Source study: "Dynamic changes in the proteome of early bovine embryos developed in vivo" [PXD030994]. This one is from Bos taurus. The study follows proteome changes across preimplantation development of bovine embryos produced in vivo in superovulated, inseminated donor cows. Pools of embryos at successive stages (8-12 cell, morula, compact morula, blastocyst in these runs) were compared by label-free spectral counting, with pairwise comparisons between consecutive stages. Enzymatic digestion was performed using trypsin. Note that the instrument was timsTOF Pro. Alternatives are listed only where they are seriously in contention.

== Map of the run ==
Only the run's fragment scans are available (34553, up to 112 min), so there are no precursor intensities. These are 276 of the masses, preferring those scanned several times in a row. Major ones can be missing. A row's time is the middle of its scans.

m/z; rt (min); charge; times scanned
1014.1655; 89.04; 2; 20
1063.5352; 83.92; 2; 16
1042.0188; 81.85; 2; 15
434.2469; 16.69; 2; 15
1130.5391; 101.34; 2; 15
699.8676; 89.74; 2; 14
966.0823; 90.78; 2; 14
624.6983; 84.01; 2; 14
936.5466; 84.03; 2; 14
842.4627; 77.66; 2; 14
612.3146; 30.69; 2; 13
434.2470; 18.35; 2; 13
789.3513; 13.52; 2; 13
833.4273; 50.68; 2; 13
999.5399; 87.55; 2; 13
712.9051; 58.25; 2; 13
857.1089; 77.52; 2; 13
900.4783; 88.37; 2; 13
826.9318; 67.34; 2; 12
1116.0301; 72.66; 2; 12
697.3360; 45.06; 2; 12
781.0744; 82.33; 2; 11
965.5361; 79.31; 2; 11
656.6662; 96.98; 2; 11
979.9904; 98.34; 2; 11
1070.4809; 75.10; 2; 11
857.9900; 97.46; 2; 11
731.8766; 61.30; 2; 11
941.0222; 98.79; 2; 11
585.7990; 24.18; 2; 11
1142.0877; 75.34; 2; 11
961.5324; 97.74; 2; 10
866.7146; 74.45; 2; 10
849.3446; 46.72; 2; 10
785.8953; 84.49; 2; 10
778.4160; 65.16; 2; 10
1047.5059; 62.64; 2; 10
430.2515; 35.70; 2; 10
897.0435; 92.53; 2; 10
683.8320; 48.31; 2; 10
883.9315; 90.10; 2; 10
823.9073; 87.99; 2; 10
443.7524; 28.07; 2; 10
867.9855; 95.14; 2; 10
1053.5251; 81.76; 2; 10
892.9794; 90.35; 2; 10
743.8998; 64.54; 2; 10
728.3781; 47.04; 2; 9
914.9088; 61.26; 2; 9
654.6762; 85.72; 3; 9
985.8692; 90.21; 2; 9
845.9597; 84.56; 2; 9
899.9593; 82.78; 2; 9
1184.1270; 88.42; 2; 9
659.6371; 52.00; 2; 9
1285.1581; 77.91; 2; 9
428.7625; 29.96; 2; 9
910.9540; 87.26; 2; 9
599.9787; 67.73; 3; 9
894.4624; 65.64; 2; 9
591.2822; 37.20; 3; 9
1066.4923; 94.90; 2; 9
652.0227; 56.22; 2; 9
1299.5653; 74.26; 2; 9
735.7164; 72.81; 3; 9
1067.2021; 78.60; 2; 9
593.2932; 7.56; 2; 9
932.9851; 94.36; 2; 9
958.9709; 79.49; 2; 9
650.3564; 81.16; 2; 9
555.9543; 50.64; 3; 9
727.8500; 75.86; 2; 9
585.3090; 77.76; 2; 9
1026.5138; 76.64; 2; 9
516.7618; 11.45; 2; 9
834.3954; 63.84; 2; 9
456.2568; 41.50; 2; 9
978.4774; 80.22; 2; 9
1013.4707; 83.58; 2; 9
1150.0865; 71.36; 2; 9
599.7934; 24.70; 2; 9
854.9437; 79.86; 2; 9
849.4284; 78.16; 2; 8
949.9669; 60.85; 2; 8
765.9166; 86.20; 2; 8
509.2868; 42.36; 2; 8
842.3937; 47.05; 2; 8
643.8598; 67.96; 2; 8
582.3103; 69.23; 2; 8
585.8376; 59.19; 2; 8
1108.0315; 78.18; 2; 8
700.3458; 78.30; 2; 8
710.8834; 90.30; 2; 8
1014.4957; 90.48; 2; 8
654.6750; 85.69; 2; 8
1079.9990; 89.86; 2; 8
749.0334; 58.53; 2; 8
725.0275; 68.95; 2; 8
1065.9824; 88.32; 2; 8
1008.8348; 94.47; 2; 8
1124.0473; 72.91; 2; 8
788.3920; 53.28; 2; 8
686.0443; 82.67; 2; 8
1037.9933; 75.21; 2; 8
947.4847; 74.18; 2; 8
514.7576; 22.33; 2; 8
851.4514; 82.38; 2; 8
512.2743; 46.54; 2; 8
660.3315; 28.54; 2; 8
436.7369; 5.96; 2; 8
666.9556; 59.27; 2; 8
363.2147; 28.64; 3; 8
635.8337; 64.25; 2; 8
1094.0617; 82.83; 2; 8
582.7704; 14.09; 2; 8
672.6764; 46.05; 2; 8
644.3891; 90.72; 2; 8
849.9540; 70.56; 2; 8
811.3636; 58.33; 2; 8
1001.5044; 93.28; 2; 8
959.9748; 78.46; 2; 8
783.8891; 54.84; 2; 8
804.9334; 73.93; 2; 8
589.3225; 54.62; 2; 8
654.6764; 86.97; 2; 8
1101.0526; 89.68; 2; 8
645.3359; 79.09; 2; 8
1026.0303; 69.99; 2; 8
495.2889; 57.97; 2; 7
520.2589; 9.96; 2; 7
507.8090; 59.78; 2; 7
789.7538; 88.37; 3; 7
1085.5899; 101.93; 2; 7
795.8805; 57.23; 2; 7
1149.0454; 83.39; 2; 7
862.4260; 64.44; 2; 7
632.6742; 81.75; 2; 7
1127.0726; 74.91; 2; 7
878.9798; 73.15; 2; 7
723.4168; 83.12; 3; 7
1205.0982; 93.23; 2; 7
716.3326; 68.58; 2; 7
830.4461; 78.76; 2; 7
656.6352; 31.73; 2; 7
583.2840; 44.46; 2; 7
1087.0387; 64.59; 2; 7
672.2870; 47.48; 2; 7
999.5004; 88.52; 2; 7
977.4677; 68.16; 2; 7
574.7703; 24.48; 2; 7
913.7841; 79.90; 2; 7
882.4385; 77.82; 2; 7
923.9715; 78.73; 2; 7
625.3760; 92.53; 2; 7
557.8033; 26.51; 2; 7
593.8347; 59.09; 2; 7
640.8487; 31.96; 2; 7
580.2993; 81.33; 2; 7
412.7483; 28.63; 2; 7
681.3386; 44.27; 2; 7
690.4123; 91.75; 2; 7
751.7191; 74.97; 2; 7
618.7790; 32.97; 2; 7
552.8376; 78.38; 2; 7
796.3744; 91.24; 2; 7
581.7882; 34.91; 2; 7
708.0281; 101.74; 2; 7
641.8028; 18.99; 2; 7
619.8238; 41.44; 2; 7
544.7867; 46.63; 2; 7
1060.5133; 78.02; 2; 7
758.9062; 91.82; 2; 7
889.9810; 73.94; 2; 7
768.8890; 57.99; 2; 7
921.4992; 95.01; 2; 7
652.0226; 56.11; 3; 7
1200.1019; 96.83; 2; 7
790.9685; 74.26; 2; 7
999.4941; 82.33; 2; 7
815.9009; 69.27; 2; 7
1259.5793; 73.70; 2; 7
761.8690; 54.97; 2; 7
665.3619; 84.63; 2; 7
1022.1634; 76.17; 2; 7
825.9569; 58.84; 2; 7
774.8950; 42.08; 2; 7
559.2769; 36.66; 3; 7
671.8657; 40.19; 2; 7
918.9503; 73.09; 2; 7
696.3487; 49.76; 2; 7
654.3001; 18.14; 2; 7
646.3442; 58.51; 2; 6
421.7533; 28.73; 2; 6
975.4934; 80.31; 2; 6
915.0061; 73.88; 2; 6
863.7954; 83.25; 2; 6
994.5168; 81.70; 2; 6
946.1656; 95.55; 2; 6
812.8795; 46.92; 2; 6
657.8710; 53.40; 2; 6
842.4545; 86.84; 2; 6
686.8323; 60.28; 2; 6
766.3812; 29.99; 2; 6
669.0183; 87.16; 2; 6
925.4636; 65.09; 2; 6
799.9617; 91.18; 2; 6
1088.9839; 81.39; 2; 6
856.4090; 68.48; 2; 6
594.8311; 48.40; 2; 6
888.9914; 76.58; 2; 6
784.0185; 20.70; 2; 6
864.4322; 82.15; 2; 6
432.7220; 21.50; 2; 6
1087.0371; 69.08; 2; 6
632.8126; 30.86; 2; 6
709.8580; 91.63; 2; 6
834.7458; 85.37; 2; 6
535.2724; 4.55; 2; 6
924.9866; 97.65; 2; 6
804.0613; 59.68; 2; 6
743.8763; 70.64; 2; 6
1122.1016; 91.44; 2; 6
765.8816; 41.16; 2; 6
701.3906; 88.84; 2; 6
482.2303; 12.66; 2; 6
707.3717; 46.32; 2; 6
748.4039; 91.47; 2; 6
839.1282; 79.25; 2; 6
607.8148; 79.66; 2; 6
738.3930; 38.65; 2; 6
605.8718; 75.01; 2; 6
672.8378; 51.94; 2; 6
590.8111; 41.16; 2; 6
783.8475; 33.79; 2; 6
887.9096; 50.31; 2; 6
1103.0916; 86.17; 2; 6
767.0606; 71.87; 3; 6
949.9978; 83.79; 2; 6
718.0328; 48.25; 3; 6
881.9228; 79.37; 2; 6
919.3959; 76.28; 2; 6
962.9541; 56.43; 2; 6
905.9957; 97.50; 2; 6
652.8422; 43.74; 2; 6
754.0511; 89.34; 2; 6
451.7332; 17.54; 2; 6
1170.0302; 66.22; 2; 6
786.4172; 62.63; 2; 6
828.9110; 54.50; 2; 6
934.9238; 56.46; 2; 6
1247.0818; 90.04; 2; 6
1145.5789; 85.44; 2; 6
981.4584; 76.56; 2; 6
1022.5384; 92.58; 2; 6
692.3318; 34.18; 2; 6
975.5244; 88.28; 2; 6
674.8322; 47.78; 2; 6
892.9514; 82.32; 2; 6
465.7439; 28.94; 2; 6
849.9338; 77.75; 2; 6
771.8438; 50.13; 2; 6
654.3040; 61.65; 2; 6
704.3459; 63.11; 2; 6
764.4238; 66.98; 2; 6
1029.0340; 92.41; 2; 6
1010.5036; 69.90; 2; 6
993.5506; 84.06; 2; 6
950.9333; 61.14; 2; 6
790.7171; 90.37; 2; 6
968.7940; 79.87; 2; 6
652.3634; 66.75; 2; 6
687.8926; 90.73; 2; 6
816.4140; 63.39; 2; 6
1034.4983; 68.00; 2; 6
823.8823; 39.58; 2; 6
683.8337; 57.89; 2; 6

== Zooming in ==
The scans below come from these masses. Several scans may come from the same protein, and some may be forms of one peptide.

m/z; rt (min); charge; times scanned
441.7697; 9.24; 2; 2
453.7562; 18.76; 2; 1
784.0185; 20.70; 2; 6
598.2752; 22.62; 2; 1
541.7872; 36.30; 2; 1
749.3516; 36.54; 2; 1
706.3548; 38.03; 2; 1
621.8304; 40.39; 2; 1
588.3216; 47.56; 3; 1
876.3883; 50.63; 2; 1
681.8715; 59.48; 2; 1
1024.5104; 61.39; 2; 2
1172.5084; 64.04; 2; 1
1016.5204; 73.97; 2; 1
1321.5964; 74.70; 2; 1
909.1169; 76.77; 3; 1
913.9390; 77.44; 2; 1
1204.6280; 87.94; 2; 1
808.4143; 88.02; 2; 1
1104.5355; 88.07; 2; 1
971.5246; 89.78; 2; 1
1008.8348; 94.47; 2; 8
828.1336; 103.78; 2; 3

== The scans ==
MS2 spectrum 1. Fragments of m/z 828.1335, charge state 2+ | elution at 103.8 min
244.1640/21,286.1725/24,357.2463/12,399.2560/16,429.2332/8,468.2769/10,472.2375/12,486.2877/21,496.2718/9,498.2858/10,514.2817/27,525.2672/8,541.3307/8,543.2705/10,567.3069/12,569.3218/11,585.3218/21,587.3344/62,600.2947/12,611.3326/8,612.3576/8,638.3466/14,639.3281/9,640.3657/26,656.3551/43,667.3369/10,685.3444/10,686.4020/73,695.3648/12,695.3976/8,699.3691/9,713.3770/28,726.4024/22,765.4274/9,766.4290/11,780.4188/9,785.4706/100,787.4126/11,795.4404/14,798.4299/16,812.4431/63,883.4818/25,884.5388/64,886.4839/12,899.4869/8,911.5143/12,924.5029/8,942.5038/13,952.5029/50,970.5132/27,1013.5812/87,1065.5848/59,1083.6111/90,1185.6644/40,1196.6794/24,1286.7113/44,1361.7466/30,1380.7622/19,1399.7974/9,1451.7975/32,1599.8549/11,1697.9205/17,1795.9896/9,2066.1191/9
Sequences that fit: no reliable match

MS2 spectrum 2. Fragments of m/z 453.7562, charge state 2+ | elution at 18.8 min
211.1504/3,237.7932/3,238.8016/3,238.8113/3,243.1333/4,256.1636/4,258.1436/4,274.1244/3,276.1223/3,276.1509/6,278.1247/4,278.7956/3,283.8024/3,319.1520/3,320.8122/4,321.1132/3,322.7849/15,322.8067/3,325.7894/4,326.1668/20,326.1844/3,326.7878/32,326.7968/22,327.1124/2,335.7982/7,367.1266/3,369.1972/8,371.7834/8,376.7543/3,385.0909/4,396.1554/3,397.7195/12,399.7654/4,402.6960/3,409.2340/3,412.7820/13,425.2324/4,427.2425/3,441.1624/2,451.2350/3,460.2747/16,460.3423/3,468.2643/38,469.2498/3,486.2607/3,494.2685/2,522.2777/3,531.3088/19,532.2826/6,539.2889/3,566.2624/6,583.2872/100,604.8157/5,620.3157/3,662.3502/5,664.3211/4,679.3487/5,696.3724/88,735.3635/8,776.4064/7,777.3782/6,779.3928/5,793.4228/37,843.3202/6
Sequences that fit: {"IPLDVGHR": 0.99}
Fragment matches: 583.2872 -> y5; 696.3724 -> y6; 468.2643 -> y4; 793.4228 -> y7; 326.1668 -> int. PLD; 369.1972 -> y3; 776.4064 -> y7-17; 566.2624 -> y5-17; 679.3487 -> y6-17; 425.2324 -> int. PLDV; 451.2350 -> y4-17
Likely interfering peptide: EDMAALEK [z=2] - 276.1509 -> y2; 460.2747 -> y4; 531.3088 -> y5; 662.3502 -> y6; 777.3782 -> y7

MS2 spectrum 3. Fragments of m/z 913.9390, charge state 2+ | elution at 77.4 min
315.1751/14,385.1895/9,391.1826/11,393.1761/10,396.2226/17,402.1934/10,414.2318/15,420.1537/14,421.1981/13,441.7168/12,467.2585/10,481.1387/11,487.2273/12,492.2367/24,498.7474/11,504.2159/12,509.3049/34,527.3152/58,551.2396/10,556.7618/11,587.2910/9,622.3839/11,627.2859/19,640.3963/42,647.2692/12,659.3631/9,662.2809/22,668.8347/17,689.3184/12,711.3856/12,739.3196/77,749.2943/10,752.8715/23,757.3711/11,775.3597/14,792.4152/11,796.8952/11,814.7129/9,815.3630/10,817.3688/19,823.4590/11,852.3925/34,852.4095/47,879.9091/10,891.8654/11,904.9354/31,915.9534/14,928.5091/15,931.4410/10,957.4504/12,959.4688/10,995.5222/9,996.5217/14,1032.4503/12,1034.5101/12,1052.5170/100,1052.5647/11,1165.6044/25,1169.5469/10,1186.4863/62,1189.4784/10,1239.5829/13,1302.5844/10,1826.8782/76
Sequences that fit: {"MSNSLEISLISDNEFK": 0.90}
Fragment matches: 1052.5170 -> y9; 739.3196 -> y6; 1826.8782 -> p; 852.4095 -> y7; 904.9354 -> p-18(2+); 1165.6044 -> y10; 662.2809 -> b6; 420.1537 -> b4; 775.3597 -> b7; 1034.5101 -> y9-18; 402.1934 -> int. SNSL

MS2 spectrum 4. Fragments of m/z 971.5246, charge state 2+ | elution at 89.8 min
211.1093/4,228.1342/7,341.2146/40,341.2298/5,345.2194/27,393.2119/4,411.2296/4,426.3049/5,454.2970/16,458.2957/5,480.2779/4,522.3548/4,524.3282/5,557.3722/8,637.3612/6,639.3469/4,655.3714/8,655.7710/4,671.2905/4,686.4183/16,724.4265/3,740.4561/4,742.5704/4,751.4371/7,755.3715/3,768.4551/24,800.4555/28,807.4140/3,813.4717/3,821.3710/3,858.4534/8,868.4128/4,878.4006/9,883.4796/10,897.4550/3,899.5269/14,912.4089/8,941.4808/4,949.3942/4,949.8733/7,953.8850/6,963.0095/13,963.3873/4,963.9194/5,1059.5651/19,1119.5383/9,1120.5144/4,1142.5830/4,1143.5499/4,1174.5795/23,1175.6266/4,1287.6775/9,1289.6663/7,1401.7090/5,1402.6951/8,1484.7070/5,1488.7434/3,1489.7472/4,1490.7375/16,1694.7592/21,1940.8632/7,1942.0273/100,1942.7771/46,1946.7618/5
Sequences that fit: {"LNIISNLDC[Carbamidomethyl]VNEVIGIR": 0.99}
Fragment matches: 1942.0273 -> p; 341.2146 -> b3; 800.4555 -> y7; 345.2194 -> y3; 768.4551 -> b7; 1174.5795 -> y10; 1059.5651 -> y9; 454.2970 -> b4; 686.4183 -> y6; 899.5269 -> y8; 963.0095 -> p-17(2+); 883.4796 -> b8; 1287.6775 -> y11; 655.3714 -> b6; 557.3722 -> y5; 228.1342 -> b2; 751.4371 -> b7-17; 637.3612 -> b6-18; 1401.7090 -> y12; 1484.7070 -> b13; 426.3049 -> a4; 740.4561 -> a7; 1142.5830 -> b10; 211.1093 -> b2-17; 1489.7472 -> y13 iso1; 1488.7434 -> y13

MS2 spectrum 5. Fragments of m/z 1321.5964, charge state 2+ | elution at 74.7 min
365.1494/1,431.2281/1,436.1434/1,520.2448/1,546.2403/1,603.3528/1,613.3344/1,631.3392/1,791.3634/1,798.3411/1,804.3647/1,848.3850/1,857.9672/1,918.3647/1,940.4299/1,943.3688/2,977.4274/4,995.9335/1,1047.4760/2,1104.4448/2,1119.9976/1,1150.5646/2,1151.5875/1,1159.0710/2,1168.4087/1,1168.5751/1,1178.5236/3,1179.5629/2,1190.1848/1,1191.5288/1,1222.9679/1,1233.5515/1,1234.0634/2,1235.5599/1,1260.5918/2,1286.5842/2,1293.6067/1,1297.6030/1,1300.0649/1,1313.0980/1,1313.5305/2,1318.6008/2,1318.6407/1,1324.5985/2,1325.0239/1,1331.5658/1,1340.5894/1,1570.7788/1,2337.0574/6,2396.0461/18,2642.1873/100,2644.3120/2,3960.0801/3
Sequences that fit: {"FVPSSLC[Carbamidomethyl]GEPDIHVDANGIDNVESA": 0.90}
Fragment matches: 2642.1873 -> p; 2396.0461 -> y23; 2337.0574 -> b22; 977.4274 -> b9; 1234.0634 -> b23(2+) iso1; 1233.5515 -> b23(2+); 631.3392 -> b6; 848.3850 -> b8; 804.3647 -> y8; 1340.5894 -> y13; 431.2281 -> b4; 791.3634 -> b7; 613.3344 -> b6-18

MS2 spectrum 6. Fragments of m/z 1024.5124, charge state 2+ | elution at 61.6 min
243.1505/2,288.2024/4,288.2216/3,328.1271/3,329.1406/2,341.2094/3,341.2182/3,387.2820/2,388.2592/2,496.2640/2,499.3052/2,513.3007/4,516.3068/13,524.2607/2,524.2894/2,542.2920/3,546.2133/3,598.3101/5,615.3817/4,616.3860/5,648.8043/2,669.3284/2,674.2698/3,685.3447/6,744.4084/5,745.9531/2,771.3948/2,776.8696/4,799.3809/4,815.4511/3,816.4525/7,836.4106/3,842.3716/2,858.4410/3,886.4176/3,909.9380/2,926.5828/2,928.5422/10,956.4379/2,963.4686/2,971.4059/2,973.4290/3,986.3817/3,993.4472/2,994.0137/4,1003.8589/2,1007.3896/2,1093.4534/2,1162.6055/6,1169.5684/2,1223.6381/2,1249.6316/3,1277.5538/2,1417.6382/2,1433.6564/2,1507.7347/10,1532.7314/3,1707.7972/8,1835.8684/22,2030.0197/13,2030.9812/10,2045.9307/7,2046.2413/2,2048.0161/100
Sequences that fit: {"VIQAEGSNSSM[Oxidation]LAEVEVLR": 0.99}
Fragment matches: 2048.0161 -> p; 1835.8684 -> y17; 516.3068 -> y4; 928.5422 -> y8; 1507.7347 -> y14; 1707.7972 -> y16; 1162.6055 -> y10; 685.3447 -> b7; 598.3101 -> b6; 744.4084 -> y6; 615.3817 -> y5; 799.3809 -> b8; 288.2024 -> y2; 1249.6316 -> y11; 341.2182 -> b3; 815.4511 -> y7; 1532.7314 -> b15; 886.4176 -> b9; 524.2607 -> b5-17; 909.9380 -> y17-17(2+); 771.3948 -> a8; 329.1406 -> int. QAE; 1433.6564 -> b14; 956.4379 -> b10-17; 1169.5684 -> b12-64

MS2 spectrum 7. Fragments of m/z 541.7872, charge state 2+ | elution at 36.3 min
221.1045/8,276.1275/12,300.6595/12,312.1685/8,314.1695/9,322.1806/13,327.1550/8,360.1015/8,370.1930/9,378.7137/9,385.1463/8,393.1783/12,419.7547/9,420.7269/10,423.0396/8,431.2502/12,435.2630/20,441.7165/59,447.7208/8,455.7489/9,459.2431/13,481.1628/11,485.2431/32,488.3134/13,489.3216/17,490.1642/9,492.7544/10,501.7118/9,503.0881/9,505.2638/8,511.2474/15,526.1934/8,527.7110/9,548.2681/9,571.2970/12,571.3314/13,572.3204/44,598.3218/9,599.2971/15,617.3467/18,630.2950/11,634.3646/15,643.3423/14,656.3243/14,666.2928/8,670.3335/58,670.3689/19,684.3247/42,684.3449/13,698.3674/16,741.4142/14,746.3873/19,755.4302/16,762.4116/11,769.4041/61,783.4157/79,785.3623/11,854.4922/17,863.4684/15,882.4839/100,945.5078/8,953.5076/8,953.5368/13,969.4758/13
Sequences that fit: {"AELRQYFR": 0.70}
Fragment matches: 882.4839 -> y6; 769.4041 -> y5; 485.2431 -> y3; 322.1806 -> y2; 314.1695 -> b3; 598.3218 -> b5

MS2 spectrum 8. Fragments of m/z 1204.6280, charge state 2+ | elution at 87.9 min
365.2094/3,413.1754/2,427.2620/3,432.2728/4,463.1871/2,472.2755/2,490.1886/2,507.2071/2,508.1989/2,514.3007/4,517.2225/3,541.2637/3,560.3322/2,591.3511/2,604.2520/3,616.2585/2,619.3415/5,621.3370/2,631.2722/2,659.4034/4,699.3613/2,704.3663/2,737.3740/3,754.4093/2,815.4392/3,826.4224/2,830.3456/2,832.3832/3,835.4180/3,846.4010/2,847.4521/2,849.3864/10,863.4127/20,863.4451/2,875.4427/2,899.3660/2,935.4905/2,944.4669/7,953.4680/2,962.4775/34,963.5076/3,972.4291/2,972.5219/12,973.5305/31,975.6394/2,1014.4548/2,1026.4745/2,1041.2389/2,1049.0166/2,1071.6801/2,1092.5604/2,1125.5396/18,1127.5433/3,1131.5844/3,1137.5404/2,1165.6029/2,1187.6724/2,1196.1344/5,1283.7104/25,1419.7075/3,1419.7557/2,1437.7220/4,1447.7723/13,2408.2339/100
Sequences that fit: {"LLSSAFDEVYPTLPTDVQTAIK": 0.90}
Fragment matches: 2408.2339 -> p; 962.4775 -> b9; 1283.7104 -> y12; 863.4127 -> b8; 1125.5396 -> b10; 972.5219 -> y9; 944.4669 -> b9-18; 619.3415 -> b6; 432.2728 -> y4; 659.4034 -> y6; 835.4180 -> a8; 472.2755 -> b5; 507.2071 -> int. DEVY; 591.3511 -> a6; 560.3322 -> y5

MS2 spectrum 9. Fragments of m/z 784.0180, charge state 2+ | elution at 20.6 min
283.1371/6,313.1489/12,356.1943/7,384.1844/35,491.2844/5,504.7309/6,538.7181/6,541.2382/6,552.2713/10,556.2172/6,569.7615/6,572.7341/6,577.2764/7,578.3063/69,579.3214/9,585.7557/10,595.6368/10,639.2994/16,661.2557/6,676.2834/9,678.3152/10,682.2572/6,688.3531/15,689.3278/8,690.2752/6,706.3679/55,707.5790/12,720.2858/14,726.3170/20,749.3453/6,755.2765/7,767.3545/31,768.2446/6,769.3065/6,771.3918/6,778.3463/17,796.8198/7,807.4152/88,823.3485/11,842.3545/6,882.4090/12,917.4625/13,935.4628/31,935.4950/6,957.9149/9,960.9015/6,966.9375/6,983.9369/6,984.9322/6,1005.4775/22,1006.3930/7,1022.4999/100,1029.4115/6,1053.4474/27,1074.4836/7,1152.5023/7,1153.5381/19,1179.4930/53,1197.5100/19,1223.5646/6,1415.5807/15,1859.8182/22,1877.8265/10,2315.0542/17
Sequences that fit: not identified

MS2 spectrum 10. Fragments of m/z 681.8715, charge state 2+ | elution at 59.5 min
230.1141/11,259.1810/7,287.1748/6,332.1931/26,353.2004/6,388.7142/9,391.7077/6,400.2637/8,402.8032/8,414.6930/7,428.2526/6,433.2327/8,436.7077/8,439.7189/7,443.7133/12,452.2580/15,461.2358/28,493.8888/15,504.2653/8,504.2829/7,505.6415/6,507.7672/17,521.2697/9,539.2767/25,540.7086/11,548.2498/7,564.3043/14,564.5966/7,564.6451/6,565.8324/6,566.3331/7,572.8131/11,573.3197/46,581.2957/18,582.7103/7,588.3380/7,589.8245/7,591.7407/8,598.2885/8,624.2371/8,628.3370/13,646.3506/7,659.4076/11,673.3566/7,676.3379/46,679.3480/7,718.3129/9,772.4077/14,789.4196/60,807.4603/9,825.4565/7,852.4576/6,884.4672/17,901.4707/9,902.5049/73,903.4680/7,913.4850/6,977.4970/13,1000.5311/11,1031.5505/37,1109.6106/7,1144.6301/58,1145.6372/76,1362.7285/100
Sequences that fit: {"AFLEILHTYQK": 0.99}
Fragment matches: 1362.7285 -> p; 1145.6372 -> y9 iso1; 902.5049 -> y7; 789.4196 -> y6; 1144.6301 -> y9; 676.3379 -> y5; 1031.5505 -> y8; 461.2358 -> b4; 332.1931 -> b3; 539.2767 -> y4; 507.7672 -> y8-17(2+); 564.3043 -> y9-17(2+); 572.8131 -> y9(2+); 521.2697 -> y4-18; 646.3506 -> y10(2+); 673.3566 -> p-17(2+)

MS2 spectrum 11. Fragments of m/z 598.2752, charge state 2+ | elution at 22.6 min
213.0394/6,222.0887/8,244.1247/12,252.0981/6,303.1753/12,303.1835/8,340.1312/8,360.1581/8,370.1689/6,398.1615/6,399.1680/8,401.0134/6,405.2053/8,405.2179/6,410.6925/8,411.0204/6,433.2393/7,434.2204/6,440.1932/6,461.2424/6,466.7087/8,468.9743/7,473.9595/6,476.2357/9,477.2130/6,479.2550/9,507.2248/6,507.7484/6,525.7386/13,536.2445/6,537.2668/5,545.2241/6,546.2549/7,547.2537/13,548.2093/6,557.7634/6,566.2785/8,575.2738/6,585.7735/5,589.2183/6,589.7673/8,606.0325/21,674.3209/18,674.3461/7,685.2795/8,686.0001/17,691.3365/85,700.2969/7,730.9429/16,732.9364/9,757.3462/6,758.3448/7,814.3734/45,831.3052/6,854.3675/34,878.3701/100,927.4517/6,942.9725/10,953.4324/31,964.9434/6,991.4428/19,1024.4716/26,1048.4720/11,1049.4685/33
Sequences that fit: {"FGLGM[Oxidation]QNEAGR": 0.99}
Fragment matches: 878.3701 -> y8; 814.3734 -> y8-64; 991.4428 -> y9; 674.3209 -> y6; 303.1753 -> y3; 1048.4720 -> y10; 589.7673 -> p-17(2+); 566.2785 -> p-64(2+); 546.2549 -> y5; 927.4517 -> y9-64; 757.3462 -> y7-64

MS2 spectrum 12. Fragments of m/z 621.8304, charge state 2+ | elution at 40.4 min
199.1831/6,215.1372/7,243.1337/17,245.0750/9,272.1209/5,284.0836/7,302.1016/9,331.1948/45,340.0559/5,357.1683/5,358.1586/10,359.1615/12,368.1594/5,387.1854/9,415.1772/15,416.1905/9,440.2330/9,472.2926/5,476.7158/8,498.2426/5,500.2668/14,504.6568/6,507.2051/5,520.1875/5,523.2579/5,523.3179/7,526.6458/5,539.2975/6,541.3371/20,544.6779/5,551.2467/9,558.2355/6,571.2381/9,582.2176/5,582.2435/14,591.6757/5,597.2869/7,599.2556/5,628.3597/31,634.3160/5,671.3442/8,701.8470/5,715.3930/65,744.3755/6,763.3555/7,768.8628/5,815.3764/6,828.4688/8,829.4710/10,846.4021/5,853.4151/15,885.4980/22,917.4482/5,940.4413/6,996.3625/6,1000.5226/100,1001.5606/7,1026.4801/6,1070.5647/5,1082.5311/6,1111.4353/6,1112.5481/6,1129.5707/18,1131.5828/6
Sequences that fit: {"IEDGISSPLPSK": 0.99}
Fragment matches: 1000.5226 -> y10; 715.3930 -> y7; 331.1948 -> y3; 628.3597 -> y6; 885.4980 -> y9; 541.3371 -> y5; 1129.5707 -> y11; 243.1337 -> b2; 415.1772 -> b4; 358.1586 -> b3; 245.0750 -> int. ED; 387.1854 -> a4; 828.4688 -> y8; 215.1372 -> a2; 523.3179 -> y5-18; 597.2869 -> b6-18; 1112.5481 -> y11-17; 272.1209 -> int. SSP

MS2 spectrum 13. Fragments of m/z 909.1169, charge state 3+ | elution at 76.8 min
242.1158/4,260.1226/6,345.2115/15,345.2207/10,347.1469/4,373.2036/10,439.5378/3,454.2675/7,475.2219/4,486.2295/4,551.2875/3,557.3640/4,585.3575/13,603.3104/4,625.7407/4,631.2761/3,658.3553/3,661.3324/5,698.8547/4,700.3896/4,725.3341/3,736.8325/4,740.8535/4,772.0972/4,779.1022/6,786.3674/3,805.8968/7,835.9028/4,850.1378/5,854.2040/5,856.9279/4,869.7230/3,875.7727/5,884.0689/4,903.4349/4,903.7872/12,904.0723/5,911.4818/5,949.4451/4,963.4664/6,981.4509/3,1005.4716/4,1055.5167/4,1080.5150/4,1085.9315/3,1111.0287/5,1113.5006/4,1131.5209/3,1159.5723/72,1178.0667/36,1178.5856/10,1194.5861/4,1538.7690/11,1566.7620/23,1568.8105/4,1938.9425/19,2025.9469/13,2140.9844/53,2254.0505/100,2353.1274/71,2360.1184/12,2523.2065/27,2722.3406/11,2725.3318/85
Sequences that fit: no reliable match

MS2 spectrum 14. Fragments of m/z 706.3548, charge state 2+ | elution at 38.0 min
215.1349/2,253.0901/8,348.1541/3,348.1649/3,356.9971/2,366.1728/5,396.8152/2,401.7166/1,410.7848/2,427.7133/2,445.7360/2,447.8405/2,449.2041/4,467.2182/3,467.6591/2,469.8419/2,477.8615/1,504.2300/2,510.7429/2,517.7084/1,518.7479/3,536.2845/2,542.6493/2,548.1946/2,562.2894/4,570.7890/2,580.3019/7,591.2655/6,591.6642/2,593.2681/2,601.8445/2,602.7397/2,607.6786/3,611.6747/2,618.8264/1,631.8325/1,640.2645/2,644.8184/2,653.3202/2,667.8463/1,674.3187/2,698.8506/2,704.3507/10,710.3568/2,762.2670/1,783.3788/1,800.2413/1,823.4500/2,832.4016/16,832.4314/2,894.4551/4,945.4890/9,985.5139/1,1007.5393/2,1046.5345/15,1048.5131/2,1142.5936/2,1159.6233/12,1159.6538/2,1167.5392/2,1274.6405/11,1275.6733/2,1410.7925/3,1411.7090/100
Sequences that fit: {"HDITLQLSEAER": 0.99}
Fragment matches: 1411.7090 -> p; 832.4016 -> y7; 1046.5345 -> y9; 1159.6233 -> y10; 1274.6405 -> y11; 704.3507 -> y6; 945.4890 -> y8; 253.0901 -> b2; 580.3019 -> b5; 591.2655 -> y5; 366.1728 -> b3; 562.2894 -> b5-18; 449.2041 -> b4-18; 348.1649 -> b3-18; 467.2182 -> b4; 504.2300 -> y4; 445.7360 -> b8-18(2+); 510.7429 -> b9-17(2+); 1142.5936 -> y10-17

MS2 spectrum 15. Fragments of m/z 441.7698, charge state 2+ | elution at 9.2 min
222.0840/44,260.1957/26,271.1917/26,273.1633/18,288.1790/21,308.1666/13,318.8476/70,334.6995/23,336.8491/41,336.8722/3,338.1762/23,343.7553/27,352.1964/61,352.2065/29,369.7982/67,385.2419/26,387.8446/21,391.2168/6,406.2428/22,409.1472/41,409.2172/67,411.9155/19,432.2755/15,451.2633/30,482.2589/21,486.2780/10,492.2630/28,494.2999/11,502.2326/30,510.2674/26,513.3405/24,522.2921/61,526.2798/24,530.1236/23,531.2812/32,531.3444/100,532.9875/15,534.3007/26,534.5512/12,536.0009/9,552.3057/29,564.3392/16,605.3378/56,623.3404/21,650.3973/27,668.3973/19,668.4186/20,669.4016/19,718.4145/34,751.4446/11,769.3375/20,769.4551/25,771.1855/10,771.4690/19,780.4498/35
Sequences that fit: {"LTHVTALK": 0.99}
Fragment matches: 531.3444 -> y5; 409.2172 -> int. HVTA; 352.1964 -> b3; 605.3378 -> b6-18; 718.4145 -> b7-18; 451.2633 -> b4; 552.3057 -> b5; 650.3973 -> y6-18; 534.3007 -> b5-18; 260.1957 -> y2; 385.2419 -> int. VTAL; 769.4551 -> y7; 513.3405 -> y5-18; 334.6995 -> y6(2+); 623.3404 -> b6; 668.4186 -> y6; 432.2755 -> y4; 751.4446 -> y7-18

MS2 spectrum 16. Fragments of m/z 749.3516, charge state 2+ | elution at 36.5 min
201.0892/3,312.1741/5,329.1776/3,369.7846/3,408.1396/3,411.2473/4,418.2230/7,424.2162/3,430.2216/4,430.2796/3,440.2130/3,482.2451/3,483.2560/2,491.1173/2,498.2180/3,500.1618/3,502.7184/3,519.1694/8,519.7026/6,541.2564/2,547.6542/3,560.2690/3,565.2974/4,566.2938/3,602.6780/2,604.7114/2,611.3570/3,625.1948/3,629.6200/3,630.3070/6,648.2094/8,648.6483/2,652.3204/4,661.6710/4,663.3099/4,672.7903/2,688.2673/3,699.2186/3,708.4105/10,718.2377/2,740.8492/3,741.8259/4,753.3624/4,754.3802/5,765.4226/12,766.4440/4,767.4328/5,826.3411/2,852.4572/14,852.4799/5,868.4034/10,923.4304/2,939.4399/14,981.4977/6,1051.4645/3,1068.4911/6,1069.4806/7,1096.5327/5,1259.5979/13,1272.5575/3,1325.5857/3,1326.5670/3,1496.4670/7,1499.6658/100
Sequences that fit: {"ATSGLEADTSFPSSK": 0.99}
Fragment matches: 939.4399 -> y9; 868.4034 -> y8; 418.2230 -> y4; 630.3070 -> b7; 1068.4911 -> y10; 652.3204 -> y6; 430.2216 -> b5; 565.2974 -> y5; 663.3099 -> y13(2+); 740.8492 -> p-17(2+); 1051.4645 -> y10-17; 541.2564 -> b6-18

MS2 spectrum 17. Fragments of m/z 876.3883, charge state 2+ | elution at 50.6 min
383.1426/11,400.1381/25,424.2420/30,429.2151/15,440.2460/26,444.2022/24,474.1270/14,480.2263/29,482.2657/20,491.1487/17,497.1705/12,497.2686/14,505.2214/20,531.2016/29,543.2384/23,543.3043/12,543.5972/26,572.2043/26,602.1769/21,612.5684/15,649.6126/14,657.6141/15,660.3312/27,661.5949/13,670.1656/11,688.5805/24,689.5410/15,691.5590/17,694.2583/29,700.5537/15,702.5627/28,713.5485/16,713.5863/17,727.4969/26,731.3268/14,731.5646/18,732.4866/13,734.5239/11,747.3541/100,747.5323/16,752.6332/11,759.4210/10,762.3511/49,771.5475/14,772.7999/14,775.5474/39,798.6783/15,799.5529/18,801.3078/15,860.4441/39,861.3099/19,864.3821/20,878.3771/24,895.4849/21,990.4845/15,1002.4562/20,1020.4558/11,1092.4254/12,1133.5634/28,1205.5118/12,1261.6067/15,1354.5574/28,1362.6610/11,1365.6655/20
Sequences that fit: {"NDC[Carbamidomethyl]TQLC[Carbamidomethyl]LSLNEER": 0.99}
Fragment matches: 747.3541 -> y6; 860.4441 -> y7; 1133.5634 -> y9; 660.3312 -> y5; 444.2022 -> int. SLNE; 602.1769 -> b5-17; 1002.4562 -> y8-18; 491.1487 -> b4; 1261.6067 -> y10; 474.1270 -> b4-17; 1092.4254 -> b9; 1205.5118 -> b10; 1020.4558 -> y8; 1362.6610 -> y11

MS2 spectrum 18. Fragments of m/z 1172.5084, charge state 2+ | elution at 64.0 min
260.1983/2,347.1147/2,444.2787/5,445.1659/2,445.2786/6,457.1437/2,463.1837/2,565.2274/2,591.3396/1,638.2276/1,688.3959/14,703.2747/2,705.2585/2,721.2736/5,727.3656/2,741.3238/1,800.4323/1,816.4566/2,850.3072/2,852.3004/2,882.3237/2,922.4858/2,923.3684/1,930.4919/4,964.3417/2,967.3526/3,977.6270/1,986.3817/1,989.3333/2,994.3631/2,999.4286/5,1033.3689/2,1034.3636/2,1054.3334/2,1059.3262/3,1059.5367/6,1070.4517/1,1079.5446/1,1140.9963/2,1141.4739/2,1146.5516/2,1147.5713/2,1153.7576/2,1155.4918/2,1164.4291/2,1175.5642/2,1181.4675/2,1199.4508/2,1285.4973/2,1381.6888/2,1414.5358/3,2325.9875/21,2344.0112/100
Sequences that fit: {"ESM[Oxidation]VEEENSFSENQPFPSLK": 0.99}
Fragment matches: 2344.0112 -> p; 688.3959 -> y6; 1059.5367 -> y9; 444.2787 -> y4; 721.2736 -> b6; 930.4919 -> y8; 1414.5358 -> b12; 816.4566 -> y7; 260.1983 -> y2; 445.1659 -> b4-18; 1285.4973 -> b11; 463.1837 -> b4; 1146.5516 -> y10; 850.3072 -> b7; 964.3417 -> b8; 1033.3689 -> b9-18; 1034.3636 -> b9-17; 591.3396 -> y5

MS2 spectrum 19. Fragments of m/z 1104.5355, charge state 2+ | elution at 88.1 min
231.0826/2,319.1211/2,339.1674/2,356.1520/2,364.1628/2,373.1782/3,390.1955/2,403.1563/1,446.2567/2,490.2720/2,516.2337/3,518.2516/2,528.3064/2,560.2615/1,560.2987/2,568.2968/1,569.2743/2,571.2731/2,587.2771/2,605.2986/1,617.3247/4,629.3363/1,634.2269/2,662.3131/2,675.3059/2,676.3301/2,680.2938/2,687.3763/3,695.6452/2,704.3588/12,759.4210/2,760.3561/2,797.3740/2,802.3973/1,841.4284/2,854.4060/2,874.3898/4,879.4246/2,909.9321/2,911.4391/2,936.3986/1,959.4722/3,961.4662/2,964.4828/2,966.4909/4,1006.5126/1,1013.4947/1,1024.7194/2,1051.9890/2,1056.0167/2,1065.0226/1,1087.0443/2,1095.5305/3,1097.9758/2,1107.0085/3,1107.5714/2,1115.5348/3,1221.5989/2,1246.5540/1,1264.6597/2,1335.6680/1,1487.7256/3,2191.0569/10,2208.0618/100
Sequences that fit: {"EFLQSGPDLQEFISGNLADK": 0.99}
Fragment matches: 2208.0618 -> p; 704.3588 -> y7; 874.3898 -> b8; 966.4909 -> y18(2+); 617.3247 -> y6; 1487.7256 -> b13-17; 1115.5348 -> b10; 1095.5305 -> p-18(2+); 1221.5989 -> y11; 662.3131 -> b6; 587.2771 -> b5-18; 390.1955 -> b3; 446.2567 -> y4; 909.9321 -> y17(2+); 560.2987 -> y5; 518.2516 -> b4; 802.3973 -> y15(2+); 605.2986 -> b5

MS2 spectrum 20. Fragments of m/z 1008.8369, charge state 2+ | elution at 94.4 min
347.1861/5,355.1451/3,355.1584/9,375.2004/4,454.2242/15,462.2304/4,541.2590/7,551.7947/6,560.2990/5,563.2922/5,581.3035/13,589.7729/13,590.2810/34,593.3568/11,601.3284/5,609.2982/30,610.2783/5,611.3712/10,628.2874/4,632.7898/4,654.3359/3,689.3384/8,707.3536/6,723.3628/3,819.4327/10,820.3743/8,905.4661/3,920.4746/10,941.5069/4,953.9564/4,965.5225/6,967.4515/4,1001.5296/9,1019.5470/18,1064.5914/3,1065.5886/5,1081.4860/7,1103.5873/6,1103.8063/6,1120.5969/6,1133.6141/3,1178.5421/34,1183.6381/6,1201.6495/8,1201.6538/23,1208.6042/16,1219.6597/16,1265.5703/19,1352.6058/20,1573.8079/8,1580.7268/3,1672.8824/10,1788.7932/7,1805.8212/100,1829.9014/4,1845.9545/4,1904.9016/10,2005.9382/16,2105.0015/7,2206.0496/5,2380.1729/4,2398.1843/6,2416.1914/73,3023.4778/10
Sequences that fit: no peptide assigned

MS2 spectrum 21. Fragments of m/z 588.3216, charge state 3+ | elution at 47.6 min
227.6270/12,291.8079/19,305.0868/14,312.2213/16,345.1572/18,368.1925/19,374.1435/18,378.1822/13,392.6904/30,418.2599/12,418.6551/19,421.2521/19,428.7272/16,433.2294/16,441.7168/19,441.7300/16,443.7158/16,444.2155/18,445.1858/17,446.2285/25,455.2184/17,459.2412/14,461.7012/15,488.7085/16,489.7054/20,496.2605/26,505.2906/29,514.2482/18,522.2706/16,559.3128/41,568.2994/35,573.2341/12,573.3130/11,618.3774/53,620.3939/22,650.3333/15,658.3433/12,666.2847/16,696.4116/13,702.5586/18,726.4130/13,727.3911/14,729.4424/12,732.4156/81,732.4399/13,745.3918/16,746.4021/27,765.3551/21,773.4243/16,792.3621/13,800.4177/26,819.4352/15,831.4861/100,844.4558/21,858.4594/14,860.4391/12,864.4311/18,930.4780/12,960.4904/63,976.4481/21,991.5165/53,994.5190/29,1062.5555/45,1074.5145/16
Sequences that fit: unassigned

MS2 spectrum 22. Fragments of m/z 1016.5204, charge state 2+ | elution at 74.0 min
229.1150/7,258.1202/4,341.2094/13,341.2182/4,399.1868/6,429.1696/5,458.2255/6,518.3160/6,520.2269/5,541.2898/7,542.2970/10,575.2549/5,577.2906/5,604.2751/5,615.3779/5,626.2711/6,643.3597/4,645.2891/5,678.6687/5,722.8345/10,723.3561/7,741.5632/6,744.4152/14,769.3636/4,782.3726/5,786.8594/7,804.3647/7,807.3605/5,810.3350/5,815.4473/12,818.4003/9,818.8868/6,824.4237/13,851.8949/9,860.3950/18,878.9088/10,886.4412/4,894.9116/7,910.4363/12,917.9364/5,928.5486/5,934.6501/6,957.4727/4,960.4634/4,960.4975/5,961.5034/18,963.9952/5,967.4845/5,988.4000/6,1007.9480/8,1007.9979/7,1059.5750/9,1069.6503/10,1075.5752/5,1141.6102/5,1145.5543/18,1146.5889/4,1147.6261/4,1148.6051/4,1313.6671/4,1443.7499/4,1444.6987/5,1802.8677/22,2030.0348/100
Against scan 6, this peptide measures about 15.98 Da lighter. The peaks in common include that scan's b3, y5, y6, y7 and y8.
Sequences that fit: {"VIQAEGSNSSMLAEVEVLR": 0.99}
Fragment matches: 1802.8677 -> y17-17; 744.4152 -> y6; 910.4363 -> y17(2+); 815.4473 -> y7; 1059.5750 -> y9; 541.2898 -> b5; 1007.9979 -> p-17(2+); 615.3779 -> y5; 928.5486 -> y8; 782.3726 -> b8-17; 341.2182 -> b3; 1146.5889 -> y10

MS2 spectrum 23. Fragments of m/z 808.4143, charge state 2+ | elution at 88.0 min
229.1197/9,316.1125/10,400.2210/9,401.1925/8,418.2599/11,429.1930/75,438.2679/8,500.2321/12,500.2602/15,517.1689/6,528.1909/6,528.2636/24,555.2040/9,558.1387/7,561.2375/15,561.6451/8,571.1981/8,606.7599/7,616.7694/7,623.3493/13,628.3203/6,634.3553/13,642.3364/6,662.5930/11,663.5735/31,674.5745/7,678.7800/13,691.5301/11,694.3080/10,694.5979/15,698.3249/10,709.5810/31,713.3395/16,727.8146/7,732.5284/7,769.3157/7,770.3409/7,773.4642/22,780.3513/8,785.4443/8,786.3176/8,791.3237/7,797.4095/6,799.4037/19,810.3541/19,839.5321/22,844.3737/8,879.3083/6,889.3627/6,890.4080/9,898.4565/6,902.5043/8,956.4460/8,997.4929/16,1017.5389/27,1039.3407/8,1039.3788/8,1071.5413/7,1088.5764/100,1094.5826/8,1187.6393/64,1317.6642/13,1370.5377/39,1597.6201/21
Sequences that fit: {"AEVEVADELLESLAK": 0.99}
Fragment matches: 1088.5764 -> y10; 429.1930 -> b4; 1187.6393 -> y11; 1017.5389 -> y9; 528.2636 -> b5; 773.4642 -> y7; 799.4037 -> p-18(2+); 500.2602 -> y9-18(2+); 418.2599 -> y4; 316.1125 -> int. ADE; 902.5043 -> y8; 956.4460 -> b9; 1071.5413 -> y10-17

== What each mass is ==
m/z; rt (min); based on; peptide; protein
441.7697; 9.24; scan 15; LTHVTALK; GPCPD1
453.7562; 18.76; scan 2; IPLDVGHR; GPCPD1
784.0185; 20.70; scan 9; unassigned; -
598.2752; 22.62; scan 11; FGLGM[Oxidation]QNEAGR; CFDP2
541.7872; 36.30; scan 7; AELRQYFR (uncertain); PPP2R1A, if the peptide is right
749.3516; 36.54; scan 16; ATSGLEADTSFPSSK; Leucine zipper protein 1 (A0AAA9S794)
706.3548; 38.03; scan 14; HDITLQLSEAER; Leucine zipper protein 1 (A0AAA9S794)
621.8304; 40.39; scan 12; IEDGISSPLPSK; Leucine zipper protein 1 (A0AAA9S794)
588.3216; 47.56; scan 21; unassigned; -
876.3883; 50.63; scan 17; NDC[Carbamidomethyl]TQLC[Carbamidomethyl]LSLNEER; Leucine zipper protein 1 (A0AAA9S794)
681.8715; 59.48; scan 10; AFLEILHTYQK; SIN3A
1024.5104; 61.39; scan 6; VIQAEGSNSSM[Oxidation]LAEVEVLR; Leucine zipper protein 1 (A0AAA9S794)
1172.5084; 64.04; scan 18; ESM[Oxidation]VEEENSFSENQPFPSLK; GPCPD1
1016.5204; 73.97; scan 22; VIQAEGSNSSMLAEVEVLR; Leucine zipper protein 1 (A0AAA9S794)
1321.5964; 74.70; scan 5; FVPSSLC[Carbamidomethyl]GEPDIHVDANGIDNVESA; GPCPD1
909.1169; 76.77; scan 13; unassigned; -
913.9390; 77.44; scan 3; MSNSLEISLISDNEFK; GPCPD1
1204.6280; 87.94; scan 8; LLSSAFDEVYPTLPTDVQTAIK; IPO5
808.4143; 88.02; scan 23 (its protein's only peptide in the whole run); AEVEVADELLESLAK; GET4 (rests on one peptide)
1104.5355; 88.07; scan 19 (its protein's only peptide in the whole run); EFLQSGPDLQEFISGNLADK; LIAS (rests on one peptide)
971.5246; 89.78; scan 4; LNIISNLDC[Carbamidomethyl]VNEVIGIR; PPP2R1A
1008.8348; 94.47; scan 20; unassigned; -
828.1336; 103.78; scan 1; unassigned; -

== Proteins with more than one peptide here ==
- Scans 2, 3, 5, 15 and 18: 5 peptides of Glycerophosphocholine phosphodiesterase GPCPD1 (GPCPD1, A0A3Q1N041). These scans cover residues 182-197, 317-324, 410-417, 423-442 and 648-672 of its 672 residues.
- Scans 6, 12, 14, 16, 17 and 22: 5 peptides of Leucine zipper protein 1 (A0AAA9S794). These scans cover residues 51-69, 132-145, 243-254, 583-597 and 848-859 of its 1064 residues.